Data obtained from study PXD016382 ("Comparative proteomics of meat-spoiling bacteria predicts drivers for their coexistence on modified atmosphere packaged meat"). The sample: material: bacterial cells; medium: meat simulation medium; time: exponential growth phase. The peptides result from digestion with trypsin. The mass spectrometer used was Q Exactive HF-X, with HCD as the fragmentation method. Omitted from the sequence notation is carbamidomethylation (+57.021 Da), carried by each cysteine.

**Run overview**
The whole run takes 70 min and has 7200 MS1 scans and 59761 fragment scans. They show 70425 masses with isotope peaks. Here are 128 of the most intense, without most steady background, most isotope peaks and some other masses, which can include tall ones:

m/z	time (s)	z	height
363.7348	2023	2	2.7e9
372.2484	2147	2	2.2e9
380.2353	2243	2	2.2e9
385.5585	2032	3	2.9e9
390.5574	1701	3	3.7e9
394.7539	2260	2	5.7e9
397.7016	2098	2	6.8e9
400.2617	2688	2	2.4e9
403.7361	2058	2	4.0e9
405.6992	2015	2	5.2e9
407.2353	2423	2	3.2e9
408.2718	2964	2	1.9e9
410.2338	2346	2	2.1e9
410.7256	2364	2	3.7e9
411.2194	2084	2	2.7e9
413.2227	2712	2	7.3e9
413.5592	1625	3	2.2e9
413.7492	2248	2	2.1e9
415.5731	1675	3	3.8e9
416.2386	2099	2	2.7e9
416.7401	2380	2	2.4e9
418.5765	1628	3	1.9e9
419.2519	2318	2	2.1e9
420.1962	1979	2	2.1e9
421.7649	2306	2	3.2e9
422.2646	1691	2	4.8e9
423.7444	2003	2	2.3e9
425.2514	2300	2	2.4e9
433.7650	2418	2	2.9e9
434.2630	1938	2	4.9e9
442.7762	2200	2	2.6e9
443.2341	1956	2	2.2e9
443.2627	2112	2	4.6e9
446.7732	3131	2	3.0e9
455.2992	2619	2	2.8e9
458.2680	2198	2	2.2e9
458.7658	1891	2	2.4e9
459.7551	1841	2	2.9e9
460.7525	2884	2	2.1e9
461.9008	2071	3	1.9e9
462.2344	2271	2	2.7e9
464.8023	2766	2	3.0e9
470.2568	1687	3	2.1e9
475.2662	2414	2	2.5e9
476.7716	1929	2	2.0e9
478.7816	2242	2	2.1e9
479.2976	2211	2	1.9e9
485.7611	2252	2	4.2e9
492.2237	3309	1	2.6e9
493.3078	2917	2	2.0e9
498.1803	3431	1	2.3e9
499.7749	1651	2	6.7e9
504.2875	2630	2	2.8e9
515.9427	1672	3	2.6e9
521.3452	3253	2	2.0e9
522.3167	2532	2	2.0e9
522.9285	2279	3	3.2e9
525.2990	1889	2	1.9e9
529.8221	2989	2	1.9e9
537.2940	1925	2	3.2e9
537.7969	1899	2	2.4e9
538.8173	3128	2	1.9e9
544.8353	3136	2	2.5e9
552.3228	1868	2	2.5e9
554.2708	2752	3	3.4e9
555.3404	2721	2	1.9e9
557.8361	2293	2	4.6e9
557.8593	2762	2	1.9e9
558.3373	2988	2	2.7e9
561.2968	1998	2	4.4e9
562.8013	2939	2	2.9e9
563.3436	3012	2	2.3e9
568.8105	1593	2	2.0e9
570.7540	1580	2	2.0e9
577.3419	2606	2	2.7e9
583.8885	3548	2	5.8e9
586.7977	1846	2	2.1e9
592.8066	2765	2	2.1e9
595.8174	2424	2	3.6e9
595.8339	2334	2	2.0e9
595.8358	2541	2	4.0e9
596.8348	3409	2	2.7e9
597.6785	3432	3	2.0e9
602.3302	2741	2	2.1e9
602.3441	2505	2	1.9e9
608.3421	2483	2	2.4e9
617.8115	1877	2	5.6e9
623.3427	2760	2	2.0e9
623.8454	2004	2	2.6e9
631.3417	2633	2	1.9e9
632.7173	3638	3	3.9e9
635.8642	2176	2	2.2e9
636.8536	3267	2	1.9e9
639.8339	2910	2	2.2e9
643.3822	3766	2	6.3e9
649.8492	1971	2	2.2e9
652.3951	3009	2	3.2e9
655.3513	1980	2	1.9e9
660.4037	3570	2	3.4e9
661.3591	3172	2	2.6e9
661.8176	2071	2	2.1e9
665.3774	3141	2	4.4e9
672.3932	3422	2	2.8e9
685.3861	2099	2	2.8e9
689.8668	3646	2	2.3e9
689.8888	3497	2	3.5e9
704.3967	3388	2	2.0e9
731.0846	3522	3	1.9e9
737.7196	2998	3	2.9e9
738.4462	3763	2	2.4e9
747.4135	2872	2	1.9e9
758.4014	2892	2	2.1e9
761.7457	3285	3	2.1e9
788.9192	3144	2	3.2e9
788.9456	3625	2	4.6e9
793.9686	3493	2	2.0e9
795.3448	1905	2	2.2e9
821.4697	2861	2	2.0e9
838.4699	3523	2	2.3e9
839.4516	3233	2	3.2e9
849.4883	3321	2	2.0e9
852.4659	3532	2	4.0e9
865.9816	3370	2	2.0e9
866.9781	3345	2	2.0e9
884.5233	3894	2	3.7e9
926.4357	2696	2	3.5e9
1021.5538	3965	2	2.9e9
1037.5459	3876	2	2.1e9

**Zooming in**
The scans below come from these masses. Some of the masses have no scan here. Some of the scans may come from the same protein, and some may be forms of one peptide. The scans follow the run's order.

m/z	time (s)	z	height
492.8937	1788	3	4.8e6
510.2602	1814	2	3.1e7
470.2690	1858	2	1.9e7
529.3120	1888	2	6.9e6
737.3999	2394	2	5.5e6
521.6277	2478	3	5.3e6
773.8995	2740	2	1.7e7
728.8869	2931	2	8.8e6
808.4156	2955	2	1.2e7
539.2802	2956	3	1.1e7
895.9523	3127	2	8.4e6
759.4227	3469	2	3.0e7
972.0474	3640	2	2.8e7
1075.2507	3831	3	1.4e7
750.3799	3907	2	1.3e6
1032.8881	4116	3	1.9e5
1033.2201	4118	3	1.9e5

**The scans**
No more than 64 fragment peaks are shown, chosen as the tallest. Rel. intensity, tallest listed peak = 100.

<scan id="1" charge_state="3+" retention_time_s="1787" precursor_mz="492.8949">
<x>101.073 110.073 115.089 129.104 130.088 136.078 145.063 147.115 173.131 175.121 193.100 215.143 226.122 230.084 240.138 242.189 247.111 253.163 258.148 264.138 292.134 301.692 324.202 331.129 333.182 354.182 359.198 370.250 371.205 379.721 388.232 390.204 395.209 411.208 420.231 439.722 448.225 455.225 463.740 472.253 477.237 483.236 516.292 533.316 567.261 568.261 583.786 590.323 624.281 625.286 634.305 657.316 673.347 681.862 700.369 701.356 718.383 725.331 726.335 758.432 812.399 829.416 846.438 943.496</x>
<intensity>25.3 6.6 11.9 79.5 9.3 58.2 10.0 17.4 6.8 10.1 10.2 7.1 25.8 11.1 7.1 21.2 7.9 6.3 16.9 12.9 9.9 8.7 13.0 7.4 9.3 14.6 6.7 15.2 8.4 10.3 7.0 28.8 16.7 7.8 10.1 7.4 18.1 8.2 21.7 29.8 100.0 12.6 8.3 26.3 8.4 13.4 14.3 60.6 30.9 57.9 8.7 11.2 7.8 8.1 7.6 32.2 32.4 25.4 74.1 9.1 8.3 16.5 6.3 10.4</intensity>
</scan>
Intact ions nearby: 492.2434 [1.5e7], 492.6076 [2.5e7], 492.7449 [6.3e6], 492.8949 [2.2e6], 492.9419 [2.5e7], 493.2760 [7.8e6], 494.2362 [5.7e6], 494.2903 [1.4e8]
Putative peptide: unassigned

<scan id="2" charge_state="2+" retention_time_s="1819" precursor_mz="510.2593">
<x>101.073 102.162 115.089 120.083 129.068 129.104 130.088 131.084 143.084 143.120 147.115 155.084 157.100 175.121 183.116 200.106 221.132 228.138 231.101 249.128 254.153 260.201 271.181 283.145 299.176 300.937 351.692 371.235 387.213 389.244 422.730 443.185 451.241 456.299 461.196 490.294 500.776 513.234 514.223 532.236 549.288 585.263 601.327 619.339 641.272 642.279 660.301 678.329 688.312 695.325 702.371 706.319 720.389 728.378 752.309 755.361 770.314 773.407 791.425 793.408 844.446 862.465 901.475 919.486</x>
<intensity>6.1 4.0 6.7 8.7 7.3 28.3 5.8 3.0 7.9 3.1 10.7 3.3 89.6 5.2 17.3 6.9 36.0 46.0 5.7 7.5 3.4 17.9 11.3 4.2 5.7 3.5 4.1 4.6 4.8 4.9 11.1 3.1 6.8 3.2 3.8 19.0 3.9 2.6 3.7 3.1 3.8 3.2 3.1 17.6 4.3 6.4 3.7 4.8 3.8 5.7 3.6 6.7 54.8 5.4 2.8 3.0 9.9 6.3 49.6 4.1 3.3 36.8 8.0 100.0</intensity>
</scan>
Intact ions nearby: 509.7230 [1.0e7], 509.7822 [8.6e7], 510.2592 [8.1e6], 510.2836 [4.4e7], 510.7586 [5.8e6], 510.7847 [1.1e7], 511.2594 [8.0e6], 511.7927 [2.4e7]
Putative peptide: GGINENM(ox)IR
Confidence: fairly confident
Assignments:
  175.121 y1
  228.138 b3
  271.181 y2-NH3
  549.288 y4
  585.263 b6
  678.329 y5
  728.378 y6-CH4SO

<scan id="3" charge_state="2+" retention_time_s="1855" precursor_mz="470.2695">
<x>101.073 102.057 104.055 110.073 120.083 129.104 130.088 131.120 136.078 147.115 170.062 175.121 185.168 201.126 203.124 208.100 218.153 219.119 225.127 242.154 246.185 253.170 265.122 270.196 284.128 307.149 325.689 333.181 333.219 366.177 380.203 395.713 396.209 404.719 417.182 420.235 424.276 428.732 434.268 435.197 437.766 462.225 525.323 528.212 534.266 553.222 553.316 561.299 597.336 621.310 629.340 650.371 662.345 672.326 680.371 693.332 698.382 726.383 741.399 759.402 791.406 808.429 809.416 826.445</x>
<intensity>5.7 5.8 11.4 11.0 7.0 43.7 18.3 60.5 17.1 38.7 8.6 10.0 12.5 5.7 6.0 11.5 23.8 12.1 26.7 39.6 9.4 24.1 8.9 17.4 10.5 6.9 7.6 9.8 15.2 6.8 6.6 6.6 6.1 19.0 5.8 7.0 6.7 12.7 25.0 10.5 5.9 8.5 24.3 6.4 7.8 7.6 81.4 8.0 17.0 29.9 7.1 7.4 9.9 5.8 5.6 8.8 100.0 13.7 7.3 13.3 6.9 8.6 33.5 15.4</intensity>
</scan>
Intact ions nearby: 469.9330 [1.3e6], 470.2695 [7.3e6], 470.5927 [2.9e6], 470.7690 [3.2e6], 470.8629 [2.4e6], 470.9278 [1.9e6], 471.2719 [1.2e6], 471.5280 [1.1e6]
Putative peptide: LQTYTSVK
Confidence: confident
Assignments:
  101.073 immonium Q
  129.104 y1-H2O
  130.088 y1-NH3
  136.078 immonium Y
  147.115 y1
  225.127 b2-NH3
  242.154 b2
  246.185 y2
  333.219 y3
  404.719 y7-H2O 2+
  434.268 y4
  597.336 y5
  680.371 y6-H2O
  698.382 y6
  808.429 y7-H2O
  809.416 y7-NH3
  826.445 y7

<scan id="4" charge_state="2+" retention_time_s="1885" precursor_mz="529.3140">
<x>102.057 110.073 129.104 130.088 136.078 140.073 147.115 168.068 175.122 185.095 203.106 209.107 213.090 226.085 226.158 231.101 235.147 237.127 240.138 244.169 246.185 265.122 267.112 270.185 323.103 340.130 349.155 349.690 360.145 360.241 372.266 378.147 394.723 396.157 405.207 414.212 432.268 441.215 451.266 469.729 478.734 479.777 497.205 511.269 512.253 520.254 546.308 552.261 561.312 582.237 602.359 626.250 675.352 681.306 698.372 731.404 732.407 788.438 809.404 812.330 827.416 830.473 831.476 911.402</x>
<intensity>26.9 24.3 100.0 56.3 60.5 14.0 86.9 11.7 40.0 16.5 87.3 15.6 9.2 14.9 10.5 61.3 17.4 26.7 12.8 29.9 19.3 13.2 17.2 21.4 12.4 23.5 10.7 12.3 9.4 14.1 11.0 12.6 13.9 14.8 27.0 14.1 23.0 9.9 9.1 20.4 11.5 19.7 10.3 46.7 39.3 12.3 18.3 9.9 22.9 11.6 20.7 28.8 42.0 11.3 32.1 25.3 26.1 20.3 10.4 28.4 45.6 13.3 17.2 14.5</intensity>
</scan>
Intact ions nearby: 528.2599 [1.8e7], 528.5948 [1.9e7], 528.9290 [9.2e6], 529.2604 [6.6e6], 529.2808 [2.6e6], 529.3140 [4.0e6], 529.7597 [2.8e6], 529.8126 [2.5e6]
Putative peptide: VGLIEADKGR
Confidence: confident
Assignments:
  102.057 immonium E
  129.104 a2
  175.122 y1
  270.185 b3
  360.241 y3
  394.723 y7 2+
  451.266 y8 2+
  479.777 y9 2+
  546.308 y5
  675.352 y6
  788.438 y7
Likely also present: ENNMTYVETEKPK/3 at m/z 528.26, with y1 147.115, y2 244.169, y3 372.266, y5 602.359, y6 731.404, y7 830.473

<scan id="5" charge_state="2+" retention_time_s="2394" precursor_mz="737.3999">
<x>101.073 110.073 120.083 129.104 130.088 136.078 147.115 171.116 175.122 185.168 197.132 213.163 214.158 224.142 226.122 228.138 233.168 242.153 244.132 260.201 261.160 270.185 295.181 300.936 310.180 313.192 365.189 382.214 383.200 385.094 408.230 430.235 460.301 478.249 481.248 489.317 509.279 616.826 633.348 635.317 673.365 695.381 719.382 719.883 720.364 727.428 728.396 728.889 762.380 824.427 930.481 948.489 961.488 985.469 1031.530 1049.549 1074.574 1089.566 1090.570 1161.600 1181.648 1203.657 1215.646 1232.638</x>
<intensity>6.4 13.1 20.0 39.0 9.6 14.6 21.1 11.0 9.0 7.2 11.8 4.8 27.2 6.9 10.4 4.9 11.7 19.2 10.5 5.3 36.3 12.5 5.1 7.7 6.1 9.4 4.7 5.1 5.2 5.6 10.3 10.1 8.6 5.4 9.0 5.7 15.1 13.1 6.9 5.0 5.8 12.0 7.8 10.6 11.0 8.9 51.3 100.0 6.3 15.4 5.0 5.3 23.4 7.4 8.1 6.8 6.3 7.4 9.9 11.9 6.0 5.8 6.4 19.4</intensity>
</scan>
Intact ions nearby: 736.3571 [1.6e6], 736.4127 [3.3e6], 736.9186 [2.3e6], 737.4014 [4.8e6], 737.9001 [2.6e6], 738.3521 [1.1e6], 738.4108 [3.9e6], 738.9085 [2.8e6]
Putative peptide: QLASLHESVTFNK
Confidence: confident
Assignments:
  101.073 a1
  110.073 immonium H
  120.083 immonium F
  129.104 y1-H2O
  130.088 y1-NH3
  147.115 y1
  214.158 a2
  224.142 b2-H2O
  242.153 b2
  244.132 y2-NH3
  261.160 y2
  295.181 b3-H2O
  313.192 b3
  382.214 b4-H2O
  383.200 b4-NH3
  408.230 y3
  481.248 y8 2+
  509.279 y4
  616.826 y11 2+
  633.348 b6-NH3
  673.365 y12 2+
  695.381 y6
  728.396 parent-H2O 2+
  728.889 parent-NH3 2+
  824.427 y7
  948.489 b9-NH3
  961.488 y8
  1049.549 b10-NH3
  1074.574 y9
  1161.600 y10
  1232.638 y11

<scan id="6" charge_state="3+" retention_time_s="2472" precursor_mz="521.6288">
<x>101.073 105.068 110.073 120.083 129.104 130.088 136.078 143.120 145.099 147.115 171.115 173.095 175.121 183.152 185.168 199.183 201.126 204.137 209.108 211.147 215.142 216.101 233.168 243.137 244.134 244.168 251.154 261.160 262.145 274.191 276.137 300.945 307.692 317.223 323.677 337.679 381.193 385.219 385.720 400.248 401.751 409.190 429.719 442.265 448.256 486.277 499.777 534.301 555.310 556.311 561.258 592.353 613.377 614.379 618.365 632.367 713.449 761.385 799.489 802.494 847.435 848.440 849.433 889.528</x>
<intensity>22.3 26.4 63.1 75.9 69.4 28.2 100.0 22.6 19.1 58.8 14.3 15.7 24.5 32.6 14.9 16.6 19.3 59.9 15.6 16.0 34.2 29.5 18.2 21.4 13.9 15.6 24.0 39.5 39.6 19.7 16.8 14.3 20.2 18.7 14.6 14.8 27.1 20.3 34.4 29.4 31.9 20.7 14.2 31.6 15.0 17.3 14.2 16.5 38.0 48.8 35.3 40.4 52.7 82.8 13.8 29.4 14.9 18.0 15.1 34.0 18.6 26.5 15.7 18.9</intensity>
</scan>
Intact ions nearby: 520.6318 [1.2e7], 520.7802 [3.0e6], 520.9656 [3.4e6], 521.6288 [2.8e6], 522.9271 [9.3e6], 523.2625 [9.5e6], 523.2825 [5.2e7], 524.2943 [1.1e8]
Putative peptide: SQAHHISPIFQIGK
Confidence: confident
Assignments:
  101.073 immonium Q
  110.073 immonium H
  120.083 immonium F
  129.104 y1-H2O
  130.088 y1-NH3
  147.115 y1
  204.137 y2
  216.101 b2
  317.223 y3
  337.679 b6 2+
  381.193 b7 2+
  401.751 y7 2+
  429.719 b8 2+
  486.277 internal-PIFQ
  561.258 b5
  592.353 y5
  761.385 b7
  802.494 y7
  889.528 y8

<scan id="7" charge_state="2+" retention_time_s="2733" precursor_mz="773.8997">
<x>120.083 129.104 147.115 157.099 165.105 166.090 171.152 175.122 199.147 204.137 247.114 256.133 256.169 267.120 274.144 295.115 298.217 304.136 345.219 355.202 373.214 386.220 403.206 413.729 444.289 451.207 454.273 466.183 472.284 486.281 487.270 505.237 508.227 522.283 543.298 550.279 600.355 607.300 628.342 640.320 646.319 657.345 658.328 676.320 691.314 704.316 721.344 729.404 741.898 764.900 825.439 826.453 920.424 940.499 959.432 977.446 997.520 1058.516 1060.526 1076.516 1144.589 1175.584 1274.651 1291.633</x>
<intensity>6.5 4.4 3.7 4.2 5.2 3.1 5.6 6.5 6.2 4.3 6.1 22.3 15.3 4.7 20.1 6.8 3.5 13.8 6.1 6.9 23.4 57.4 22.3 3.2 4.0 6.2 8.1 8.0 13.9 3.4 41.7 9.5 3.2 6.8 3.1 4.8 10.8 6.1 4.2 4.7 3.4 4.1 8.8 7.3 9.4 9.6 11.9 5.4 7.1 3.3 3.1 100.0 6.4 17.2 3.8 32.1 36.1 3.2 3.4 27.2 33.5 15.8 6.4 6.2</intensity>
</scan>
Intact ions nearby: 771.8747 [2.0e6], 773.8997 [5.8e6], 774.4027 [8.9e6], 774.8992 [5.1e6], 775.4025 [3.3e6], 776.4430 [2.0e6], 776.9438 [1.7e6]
Putative peptide: VGVM(ox)FGNPEITPGGR
Confidence: confident
Assignments:
  120.083 immonium F
  129.104 a2
  157.099 b2
  175.122 y1
  247.114 internal-VM(ox)
  256.133 internal-TPG
  256.169 b3
  267.120 internal-M(ox)F-CO
  295.115 internal-M(ox)F
  304.136 internal-GVM(ox)
  386.220 y4
  403.206 b4
  413.729 y8 2+
  451.207 internal-GVM(ox)F
  466.183 internal-M(ox)FGN
  486.281 b5-CH4SO
  487.270 y5
  522.283 a5
  543.298 b6-CH4SO
  550.279 b5
  600.355 y6
  607.300 b6
  646.319 y12 2+
  657.345 b7-CH4SO
  704.316 b7-NH3
  721.344 b7
  729.404 y7
  741.898 parent-CH4SO 2+
  764.900 parent-H2O 2+
  826.453 y8
  940.499 y9
  997.520 y10
  1060.526 b10
  1144.589 y11
  1291.633 y12
Likely also present: SSVVVVGTQWGDEGK/2 at m/z 774.40, with y1 147.115, y2 204.137, b3 274.144, b4 373.214, b5 472.284, y6 691.314, y8 920.424, y9 977.446, y10 1076.516, y11 1175.584, y12 1274.651

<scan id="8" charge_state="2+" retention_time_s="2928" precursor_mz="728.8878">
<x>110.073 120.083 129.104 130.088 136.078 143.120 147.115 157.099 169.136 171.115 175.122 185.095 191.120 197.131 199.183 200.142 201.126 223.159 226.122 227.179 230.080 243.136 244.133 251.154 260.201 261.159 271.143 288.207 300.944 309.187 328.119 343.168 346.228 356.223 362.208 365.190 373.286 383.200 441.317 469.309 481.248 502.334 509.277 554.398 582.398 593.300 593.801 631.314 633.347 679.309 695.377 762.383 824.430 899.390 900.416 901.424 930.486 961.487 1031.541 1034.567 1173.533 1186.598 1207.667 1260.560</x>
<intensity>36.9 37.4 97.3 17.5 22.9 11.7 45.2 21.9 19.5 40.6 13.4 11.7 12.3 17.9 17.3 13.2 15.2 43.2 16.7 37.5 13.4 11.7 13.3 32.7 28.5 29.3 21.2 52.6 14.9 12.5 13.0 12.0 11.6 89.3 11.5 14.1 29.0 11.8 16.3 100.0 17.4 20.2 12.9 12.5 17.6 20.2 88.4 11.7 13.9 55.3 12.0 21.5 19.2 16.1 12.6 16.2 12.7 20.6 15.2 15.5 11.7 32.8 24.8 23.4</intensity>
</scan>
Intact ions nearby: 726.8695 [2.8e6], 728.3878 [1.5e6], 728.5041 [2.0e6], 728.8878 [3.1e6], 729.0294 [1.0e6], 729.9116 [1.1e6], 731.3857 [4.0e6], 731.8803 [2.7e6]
Relative to scan 5, this peptide measures about 17.02 Da lighter. Recurring here: that scan's y1, y2, y4, y6, y7, y8 and y8 2+.
Putative peptide: (pyro)-QLASLHESVTFNK
Confidence: confident
Assignments:
  110.073 immonium H
  120.083 immonium F
  129.104 y1-H2O
  130.088 y1-NH3
  147.115 y1
  197.131 a2
  244.133 y2-NH3
  261.159 y2
  365.190 b4-H2O
  383.200 b4
  481.248 y8 2+
  509.277 y4
  633.347 b6
  695.377 y6
  762.383 b7
  824.430 y7
  930.486 b9-H2O
  961.487 y8
  1031.541 b10-H2O

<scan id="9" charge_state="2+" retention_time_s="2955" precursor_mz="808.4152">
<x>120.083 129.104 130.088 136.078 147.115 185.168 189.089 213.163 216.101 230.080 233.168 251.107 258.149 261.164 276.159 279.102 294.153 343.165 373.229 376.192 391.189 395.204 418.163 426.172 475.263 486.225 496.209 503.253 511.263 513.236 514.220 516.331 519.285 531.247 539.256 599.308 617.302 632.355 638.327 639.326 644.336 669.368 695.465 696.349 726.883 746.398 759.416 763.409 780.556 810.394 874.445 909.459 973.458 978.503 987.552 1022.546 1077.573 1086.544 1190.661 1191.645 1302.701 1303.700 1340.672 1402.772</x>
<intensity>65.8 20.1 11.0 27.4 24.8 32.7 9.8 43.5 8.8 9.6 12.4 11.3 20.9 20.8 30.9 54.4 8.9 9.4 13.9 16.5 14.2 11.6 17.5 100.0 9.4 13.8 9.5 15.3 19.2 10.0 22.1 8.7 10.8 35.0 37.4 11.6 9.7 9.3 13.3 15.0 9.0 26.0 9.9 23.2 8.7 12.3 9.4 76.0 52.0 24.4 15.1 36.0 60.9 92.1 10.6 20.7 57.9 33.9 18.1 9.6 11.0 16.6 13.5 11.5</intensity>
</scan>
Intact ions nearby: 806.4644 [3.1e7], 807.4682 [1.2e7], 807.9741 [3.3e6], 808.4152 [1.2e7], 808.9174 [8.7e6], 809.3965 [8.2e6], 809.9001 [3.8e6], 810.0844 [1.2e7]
Putative peptide: YDFLVSQPFKDEK
Confidence: confident
Assignments:
  120.083 immonium F
  129.104 y1-H2O
  130.088 y1-NH3
  136.078 immonium Y
  147.115 y1
  185.168 internal-LV-CO
  213.163 internal-LV
  216.101 internal-SQ
  233.168 internal-FL-CO
  251.107 a2
  258.149 y2-H2O
  261.164 internal-FL
  276.159 y2
  279.102 b2
  373.229 internal-PFK
  376.192 internal-DFL
  391.189 y3
  426.172 b3
  475.263 internal-DFLV
  511.263 a4
  519.285 y4
  539.256 b4
  617.302 internal-PFKDE
  638.327 b5
  669.368 y11 2+
  726.883 y12 2+
  763.409 y6
  874.445 y7-NH3
  978.503 y8
  1077.573 y9
  1190.661 y10
  1340.672 b11

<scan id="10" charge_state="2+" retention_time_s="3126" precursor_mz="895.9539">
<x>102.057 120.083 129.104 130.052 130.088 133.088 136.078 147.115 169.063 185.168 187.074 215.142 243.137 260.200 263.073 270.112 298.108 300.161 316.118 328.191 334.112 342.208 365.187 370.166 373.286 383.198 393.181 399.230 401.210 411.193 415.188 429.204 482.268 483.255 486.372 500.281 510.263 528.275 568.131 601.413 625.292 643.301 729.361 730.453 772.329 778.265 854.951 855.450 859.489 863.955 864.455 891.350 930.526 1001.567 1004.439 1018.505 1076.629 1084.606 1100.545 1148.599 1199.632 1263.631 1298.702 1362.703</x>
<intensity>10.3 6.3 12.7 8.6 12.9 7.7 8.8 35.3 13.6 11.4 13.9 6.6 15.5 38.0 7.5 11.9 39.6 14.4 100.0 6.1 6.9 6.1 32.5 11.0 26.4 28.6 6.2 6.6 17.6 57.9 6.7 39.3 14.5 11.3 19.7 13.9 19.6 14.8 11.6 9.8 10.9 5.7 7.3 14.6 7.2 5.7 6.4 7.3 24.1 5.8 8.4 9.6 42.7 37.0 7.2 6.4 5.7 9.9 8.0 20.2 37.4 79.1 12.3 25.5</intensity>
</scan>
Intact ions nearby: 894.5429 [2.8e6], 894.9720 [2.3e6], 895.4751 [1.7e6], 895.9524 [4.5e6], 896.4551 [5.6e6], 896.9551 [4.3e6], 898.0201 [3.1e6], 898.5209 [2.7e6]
Putative peptide: EGELVDM(ox)AAEEDIIIK
Confidence: confident
Assignments:
  102.057 a1
  129.104 y1-H2O
  130.088 y1-NH3
  147.115 y1
  169.063 b2-H2O
  187.074 b2
  215.142 internal-EL-CO
  243.137 internal-EL
  260.200 y2
  263.073 internal-DM(ox)
  298.108 b3-H2O
  300.161 internal-GEL
  316.118 b3
  328.191 internal-LVD
  334.112 internal-DM(ox)A
  342.208 internal-ELV
  373.286 y3
  399.230 internal-GELV
  401.210 a4
  411.193 b4-H2O
  429.204 b4
  486.372 y4
  500.281 a5
  510.263 b5-H2O
  528.275 b5
  625.292 b6-H2O
  643.301 b6
  772.329 b7-H2O
  859.489 y7
  863.955 parent-CH4SO 2+
  864.455 parent-CH4SO 2+ iso1
  930.526 y8
  1001.567 y9
  1084.606 y10-CH4SO
  1148.599 y10
  1199.632 y11-CH4SO
  1263.631 y11
  1298.702 y12-CH4SO
  1362.703 y12

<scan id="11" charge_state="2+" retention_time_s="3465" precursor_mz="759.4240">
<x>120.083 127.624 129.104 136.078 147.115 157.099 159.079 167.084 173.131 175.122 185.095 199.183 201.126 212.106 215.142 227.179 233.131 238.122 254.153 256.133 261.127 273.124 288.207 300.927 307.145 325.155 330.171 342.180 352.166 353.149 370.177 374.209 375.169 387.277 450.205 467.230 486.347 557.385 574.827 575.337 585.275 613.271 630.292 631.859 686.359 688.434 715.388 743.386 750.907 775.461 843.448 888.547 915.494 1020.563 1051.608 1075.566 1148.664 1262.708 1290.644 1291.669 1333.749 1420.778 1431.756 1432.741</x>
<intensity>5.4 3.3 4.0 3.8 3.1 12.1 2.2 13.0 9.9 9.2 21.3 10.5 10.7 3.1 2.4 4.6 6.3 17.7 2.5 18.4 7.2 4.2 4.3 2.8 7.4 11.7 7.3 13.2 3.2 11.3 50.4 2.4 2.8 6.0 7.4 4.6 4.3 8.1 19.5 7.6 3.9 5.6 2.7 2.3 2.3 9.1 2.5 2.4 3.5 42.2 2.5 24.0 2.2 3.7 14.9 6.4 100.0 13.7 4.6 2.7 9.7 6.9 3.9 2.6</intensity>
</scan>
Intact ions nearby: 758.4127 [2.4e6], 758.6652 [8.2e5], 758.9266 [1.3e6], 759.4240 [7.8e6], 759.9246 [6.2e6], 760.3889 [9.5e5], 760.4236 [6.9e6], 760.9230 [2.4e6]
Putative peptide: unknown

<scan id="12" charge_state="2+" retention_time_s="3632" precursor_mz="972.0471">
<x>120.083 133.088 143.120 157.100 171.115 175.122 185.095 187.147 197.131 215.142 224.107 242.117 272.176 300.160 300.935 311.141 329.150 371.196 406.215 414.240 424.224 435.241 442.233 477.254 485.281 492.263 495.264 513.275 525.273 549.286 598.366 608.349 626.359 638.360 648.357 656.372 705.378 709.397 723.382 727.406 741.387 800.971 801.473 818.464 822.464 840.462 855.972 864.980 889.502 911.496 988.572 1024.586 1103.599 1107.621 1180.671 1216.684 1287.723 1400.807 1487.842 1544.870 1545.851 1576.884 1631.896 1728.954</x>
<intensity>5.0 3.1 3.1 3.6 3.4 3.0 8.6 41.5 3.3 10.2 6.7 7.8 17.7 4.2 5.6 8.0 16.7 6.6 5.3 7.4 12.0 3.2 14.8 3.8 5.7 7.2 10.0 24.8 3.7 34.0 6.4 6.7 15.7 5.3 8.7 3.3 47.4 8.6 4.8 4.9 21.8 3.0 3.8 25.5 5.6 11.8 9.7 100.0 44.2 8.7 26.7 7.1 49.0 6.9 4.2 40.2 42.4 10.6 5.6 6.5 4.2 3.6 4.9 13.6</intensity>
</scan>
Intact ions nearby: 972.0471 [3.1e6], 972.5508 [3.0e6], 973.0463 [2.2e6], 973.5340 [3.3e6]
Putative peptide: TIPSGSLALDVALGVGGYPR
Confidence: confident
Assignments:
  143.120 internal-VA-CO
  157.100 internal-GV
  171.115 internal-VA
  175.122 y1
  185.095 internal-PS
  187.147 a2
  197.131 b2-H2O
  215.142 b2
  224.107 internal-PSG-H2O
  242.117 internal-PSG
  272.176 y2
  300.160 internal-ALD
  329.150 internal-PSGS
  435.241 y3
  442.233 internal-PSGSL
  492.263 y4
  513.275 internal-PSGSLA
  525.273 b6-H2O
  549.286 y5
  638.360 b7-H2O
  648.357 y6
  656.372 b7
  705.378 y7
  709.397 b8-H2O
  727.406 b8
  818.464 y8
  855.972 y18-H2O 2+
  864.980 y18 2+
  889.502 y9
  988.572 y10
  1103.599 y11
  1107.621 b12-H2O
  1216.684 y12
  1287.723 y13
  1400.807 y14
  1487.842 y15
  1544.870 y16
  1631.896 y17
  1728.954 y18

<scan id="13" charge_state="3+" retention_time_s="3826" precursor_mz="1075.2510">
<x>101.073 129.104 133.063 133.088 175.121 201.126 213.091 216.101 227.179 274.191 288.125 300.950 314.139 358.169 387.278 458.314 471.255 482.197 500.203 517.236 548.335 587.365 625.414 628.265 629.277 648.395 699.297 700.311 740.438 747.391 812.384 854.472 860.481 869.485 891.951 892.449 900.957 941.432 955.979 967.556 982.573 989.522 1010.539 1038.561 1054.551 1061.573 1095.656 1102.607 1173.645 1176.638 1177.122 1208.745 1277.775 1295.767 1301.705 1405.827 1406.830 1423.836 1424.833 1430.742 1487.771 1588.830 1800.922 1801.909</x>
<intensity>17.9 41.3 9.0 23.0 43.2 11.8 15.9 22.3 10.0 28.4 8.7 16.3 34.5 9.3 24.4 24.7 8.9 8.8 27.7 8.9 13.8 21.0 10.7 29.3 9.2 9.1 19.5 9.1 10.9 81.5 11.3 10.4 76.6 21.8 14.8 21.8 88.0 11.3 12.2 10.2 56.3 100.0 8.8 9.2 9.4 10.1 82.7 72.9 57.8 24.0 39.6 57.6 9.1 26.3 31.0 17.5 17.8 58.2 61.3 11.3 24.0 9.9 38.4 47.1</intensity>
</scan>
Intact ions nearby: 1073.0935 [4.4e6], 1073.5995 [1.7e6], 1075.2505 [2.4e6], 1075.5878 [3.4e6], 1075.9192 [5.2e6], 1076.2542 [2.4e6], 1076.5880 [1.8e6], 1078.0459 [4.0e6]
Putative peptide: KLGVNIDELLLSQPDTGEQALEICEALVR
Confidence: confident
Assignments:
  101.073 immonium Q
  175.121 y1
  201.126 internal-LS
  213.091 internal-PD
  216.101 internal-SQ
  227.179 internal-LL
  274.191 y2
  288.125 internal-TGE
  314.139 internal-PDT
  358.169 internal-IDE
  387.278 y3
  458.314 y4
  471.255 internal-IDEL
  500.203 internal-PDTGE
  548.335 b10 2+
  587.365 y5
  625.414 b6
  628.265 internal-PDTGEQ
  648.395 b12 2+
  740.438 b7
  747.391 y6
  860.481 y7
  869.485 b8
  891.951 y16-H2O 2+
  892.449 y16-NH3 2+
  900.957 y16 2+
  955.979 y17-H2O 2+
  982.573 b9
  989.522 y8
  1061.573 b20 2+
  1095.656 b10
  1102.607 y9
  1173.645 y10
  1208.745 b11
  1277.775 b12-H2O
  1295.767 b12
  1301.705 y11
  1405.827 b13-H2O
  1406.830 b13-H2O iso1
  1423.836 b13
  1424.833 b13 iso1
  1430.742 y12
  1487.771 y13
  1588.830 y14
  1800.922 y16

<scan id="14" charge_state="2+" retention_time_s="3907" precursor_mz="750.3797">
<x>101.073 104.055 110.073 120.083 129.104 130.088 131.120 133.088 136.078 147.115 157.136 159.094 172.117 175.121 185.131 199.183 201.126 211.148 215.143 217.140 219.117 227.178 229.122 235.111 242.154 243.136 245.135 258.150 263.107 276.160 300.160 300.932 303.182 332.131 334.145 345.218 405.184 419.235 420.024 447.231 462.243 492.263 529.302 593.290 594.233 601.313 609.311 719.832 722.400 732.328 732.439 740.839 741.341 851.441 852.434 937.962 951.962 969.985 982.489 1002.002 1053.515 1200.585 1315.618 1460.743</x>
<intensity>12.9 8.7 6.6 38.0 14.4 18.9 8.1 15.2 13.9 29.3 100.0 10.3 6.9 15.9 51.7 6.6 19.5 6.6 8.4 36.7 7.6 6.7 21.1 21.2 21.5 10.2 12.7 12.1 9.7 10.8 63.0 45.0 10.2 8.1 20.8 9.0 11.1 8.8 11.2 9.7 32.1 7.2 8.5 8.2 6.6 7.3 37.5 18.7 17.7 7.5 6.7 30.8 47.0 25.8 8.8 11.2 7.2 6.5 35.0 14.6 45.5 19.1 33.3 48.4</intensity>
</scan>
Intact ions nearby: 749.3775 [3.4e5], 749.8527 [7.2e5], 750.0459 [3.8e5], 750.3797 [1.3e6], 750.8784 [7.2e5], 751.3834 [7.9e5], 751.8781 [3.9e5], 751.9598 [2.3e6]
Putative peptide: ALDFAMEIFWEK
Confidence: confident
Assignments:
  104.055 immonium M
  120.083 immonium F
  129.104 y1-H2O
  130.088 y1-NH3
  147.115 y1
  157.136 a2
  159.094 immonium W
  185.131 b2
  201.126 internal-LD-CO
  215.143 internal-EI-CO
  219.117 internal-FA
  229.122 internal-LD
  235.111 internal-DF-CO
  243.136 internal-EI
  258.150 y2-H2O
  263.107 internal-DF
  276.160 y2
  300.160 b3
  332.131 internal-AME
  334.145 internal-DFA
  419.235 a4
  447.231 b4
  462.243 y3
  609.311 y4
  722.400 y5
  851.441 y6
  982.489 y7
  1053.515 y8
  1200.585 y9
  1315.618 y10

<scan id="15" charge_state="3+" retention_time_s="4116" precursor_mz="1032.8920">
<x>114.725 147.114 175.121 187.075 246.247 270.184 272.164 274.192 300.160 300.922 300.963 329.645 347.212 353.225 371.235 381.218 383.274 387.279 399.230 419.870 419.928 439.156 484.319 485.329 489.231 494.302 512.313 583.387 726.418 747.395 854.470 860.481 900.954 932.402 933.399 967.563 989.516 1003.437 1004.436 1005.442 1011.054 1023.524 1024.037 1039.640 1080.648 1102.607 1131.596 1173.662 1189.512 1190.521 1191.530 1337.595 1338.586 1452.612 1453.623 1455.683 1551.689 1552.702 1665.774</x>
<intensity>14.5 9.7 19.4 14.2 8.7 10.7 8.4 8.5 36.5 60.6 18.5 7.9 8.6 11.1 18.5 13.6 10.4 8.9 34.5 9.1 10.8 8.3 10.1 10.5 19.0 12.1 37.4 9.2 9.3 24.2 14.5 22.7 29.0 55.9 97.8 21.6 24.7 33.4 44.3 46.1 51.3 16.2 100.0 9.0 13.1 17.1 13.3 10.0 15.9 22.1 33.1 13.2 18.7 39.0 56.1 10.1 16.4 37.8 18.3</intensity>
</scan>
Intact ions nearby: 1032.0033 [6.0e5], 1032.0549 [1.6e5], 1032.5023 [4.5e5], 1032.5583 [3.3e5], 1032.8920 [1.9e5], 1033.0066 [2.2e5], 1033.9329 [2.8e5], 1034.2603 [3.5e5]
Putative peptide: LGVNIDELLLSQPDTGEQALEICEALVR isolated at M+1
Confidence: fairly confident
Assignments:
  175.121 y1
  270.184 b3
  274.192 y2
  387.279 y3
  747.395 y6
  854.470 b8
  860.481 y7
  900.954 y16 2+
  967.563 b9
  989.516 y8
  1080.648 b10
  1102.607 y9
  1173.662 y10

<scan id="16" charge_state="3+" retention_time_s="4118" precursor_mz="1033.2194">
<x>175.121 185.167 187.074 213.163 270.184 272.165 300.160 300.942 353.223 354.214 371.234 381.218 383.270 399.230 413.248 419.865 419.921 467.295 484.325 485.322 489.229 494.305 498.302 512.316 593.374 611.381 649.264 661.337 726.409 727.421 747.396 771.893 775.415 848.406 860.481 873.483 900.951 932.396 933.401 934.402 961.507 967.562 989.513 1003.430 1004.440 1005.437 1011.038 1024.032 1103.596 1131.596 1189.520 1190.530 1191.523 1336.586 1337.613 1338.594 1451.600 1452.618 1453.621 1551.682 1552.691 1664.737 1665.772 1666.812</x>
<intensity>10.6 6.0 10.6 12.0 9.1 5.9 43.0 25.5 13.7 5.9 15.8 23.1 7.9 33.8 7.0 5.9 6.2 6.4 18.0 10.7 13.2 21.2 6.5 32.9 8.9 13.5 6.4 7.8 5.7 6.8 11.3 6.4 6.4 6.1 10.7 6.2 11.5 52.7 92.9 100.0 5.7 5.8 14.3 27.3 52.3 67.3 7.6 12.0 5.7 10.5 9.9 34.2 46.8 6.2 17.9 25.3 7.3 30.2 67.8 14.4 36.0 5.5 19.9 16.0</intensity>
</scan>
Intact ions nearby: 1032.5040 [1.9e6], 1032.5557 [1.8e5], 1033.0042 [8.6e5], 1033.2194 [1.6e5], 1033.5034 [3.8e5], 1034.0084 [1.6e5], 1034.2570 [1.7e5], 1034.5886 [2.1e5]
Putative peptide: LGVNIDELLLSQPDTGEQALEICEALVR isolated at M+2
Confidence: leaning
Assignments:
  175.121 y1
  270.184 b3
  747.396 y6
  860.481 y7
  900.951 y16 2+
  967.562 b9
  989.513 y8

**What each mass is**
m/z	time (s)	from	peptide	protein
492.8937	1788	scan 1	unknown	-
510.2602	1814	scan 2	GGINENM(ox)IR	yqeI
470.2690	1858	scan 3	LQTYTSVK	TetR/AcrR family transcriptional regulator (A0A1D2K1L3)
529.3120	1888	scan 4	VGLIEADKGR	ylaN
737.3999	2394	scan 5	QLASLHESVTFNK	ylaN
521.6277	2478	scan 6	SQAHHISPIFQIGK	yqeI
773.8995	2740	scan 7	VGVM(ox)FGNPEITPGGR	recA
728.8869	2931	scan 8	(pyro)-QLASLHESVTFNK	ylaN
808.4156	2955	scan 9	YDFLVSQPFKDEK	5-bromo-4-chloroindolyl phosphate hydrolysis protein (A0A291BZH7)
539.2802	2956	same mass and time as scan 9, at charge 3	YDFLVSQPFKDEK	5-bromo-4-chloroindolyl phosphate hydrolysis protein (A0A291BZH7)
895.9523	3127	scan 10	EGELVDM(ox)AAEEDIIIK	recA
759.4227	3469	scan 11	unknown	-
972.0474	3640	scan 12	TIPSGSLALDVALGVGGYPR	recA
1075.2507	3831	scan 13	KLGVNIDELLLSQPDTGEQALEICEALVR	recA
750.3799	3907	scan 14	ALDFAMEIFWEK	TetR/AcrR family transcriptional regulator (A0A1D2K1L3)
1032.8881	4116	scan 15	LGVNIDELLLSQPDTGEQALEICEALVR isolated at M+1	recA
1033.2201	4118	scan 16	LGVNIDELLLSQPDTGEQALEICEALVR isolated at M+2 (uncertain)	recA, if the peptide is right

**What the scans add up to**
- Scans 2 and 6: 2 peptides of 50S RNA-binding protein (yqeI, A0A1D2LFP2). These scans cover residues 12-34 of its 97 residues.
- Scans 3 and 14: 2 peptides of TetR/AcrR family transcriptional regulator (CNY62_03595, A0A1D2K1L3). These scans cover residues 12-23 and 74-81 of its 193 residues.
- Scans 4, 5 and 8: 2 peptides of UPF0358 protein BTBSAS_30079 (ylaN, A0A1D2LHW6). These scans cover residues 62-71 and 80-92 of its 92 residues.
- Scans 7, 10, 12, 13 and 15: 5 peptides of Protein RecA (recA, A0A1D2LR48). These scans cover residues 37-56, 104-132, 197-211 and 269-284 of its 350 residues. Scan 16 may belong here too.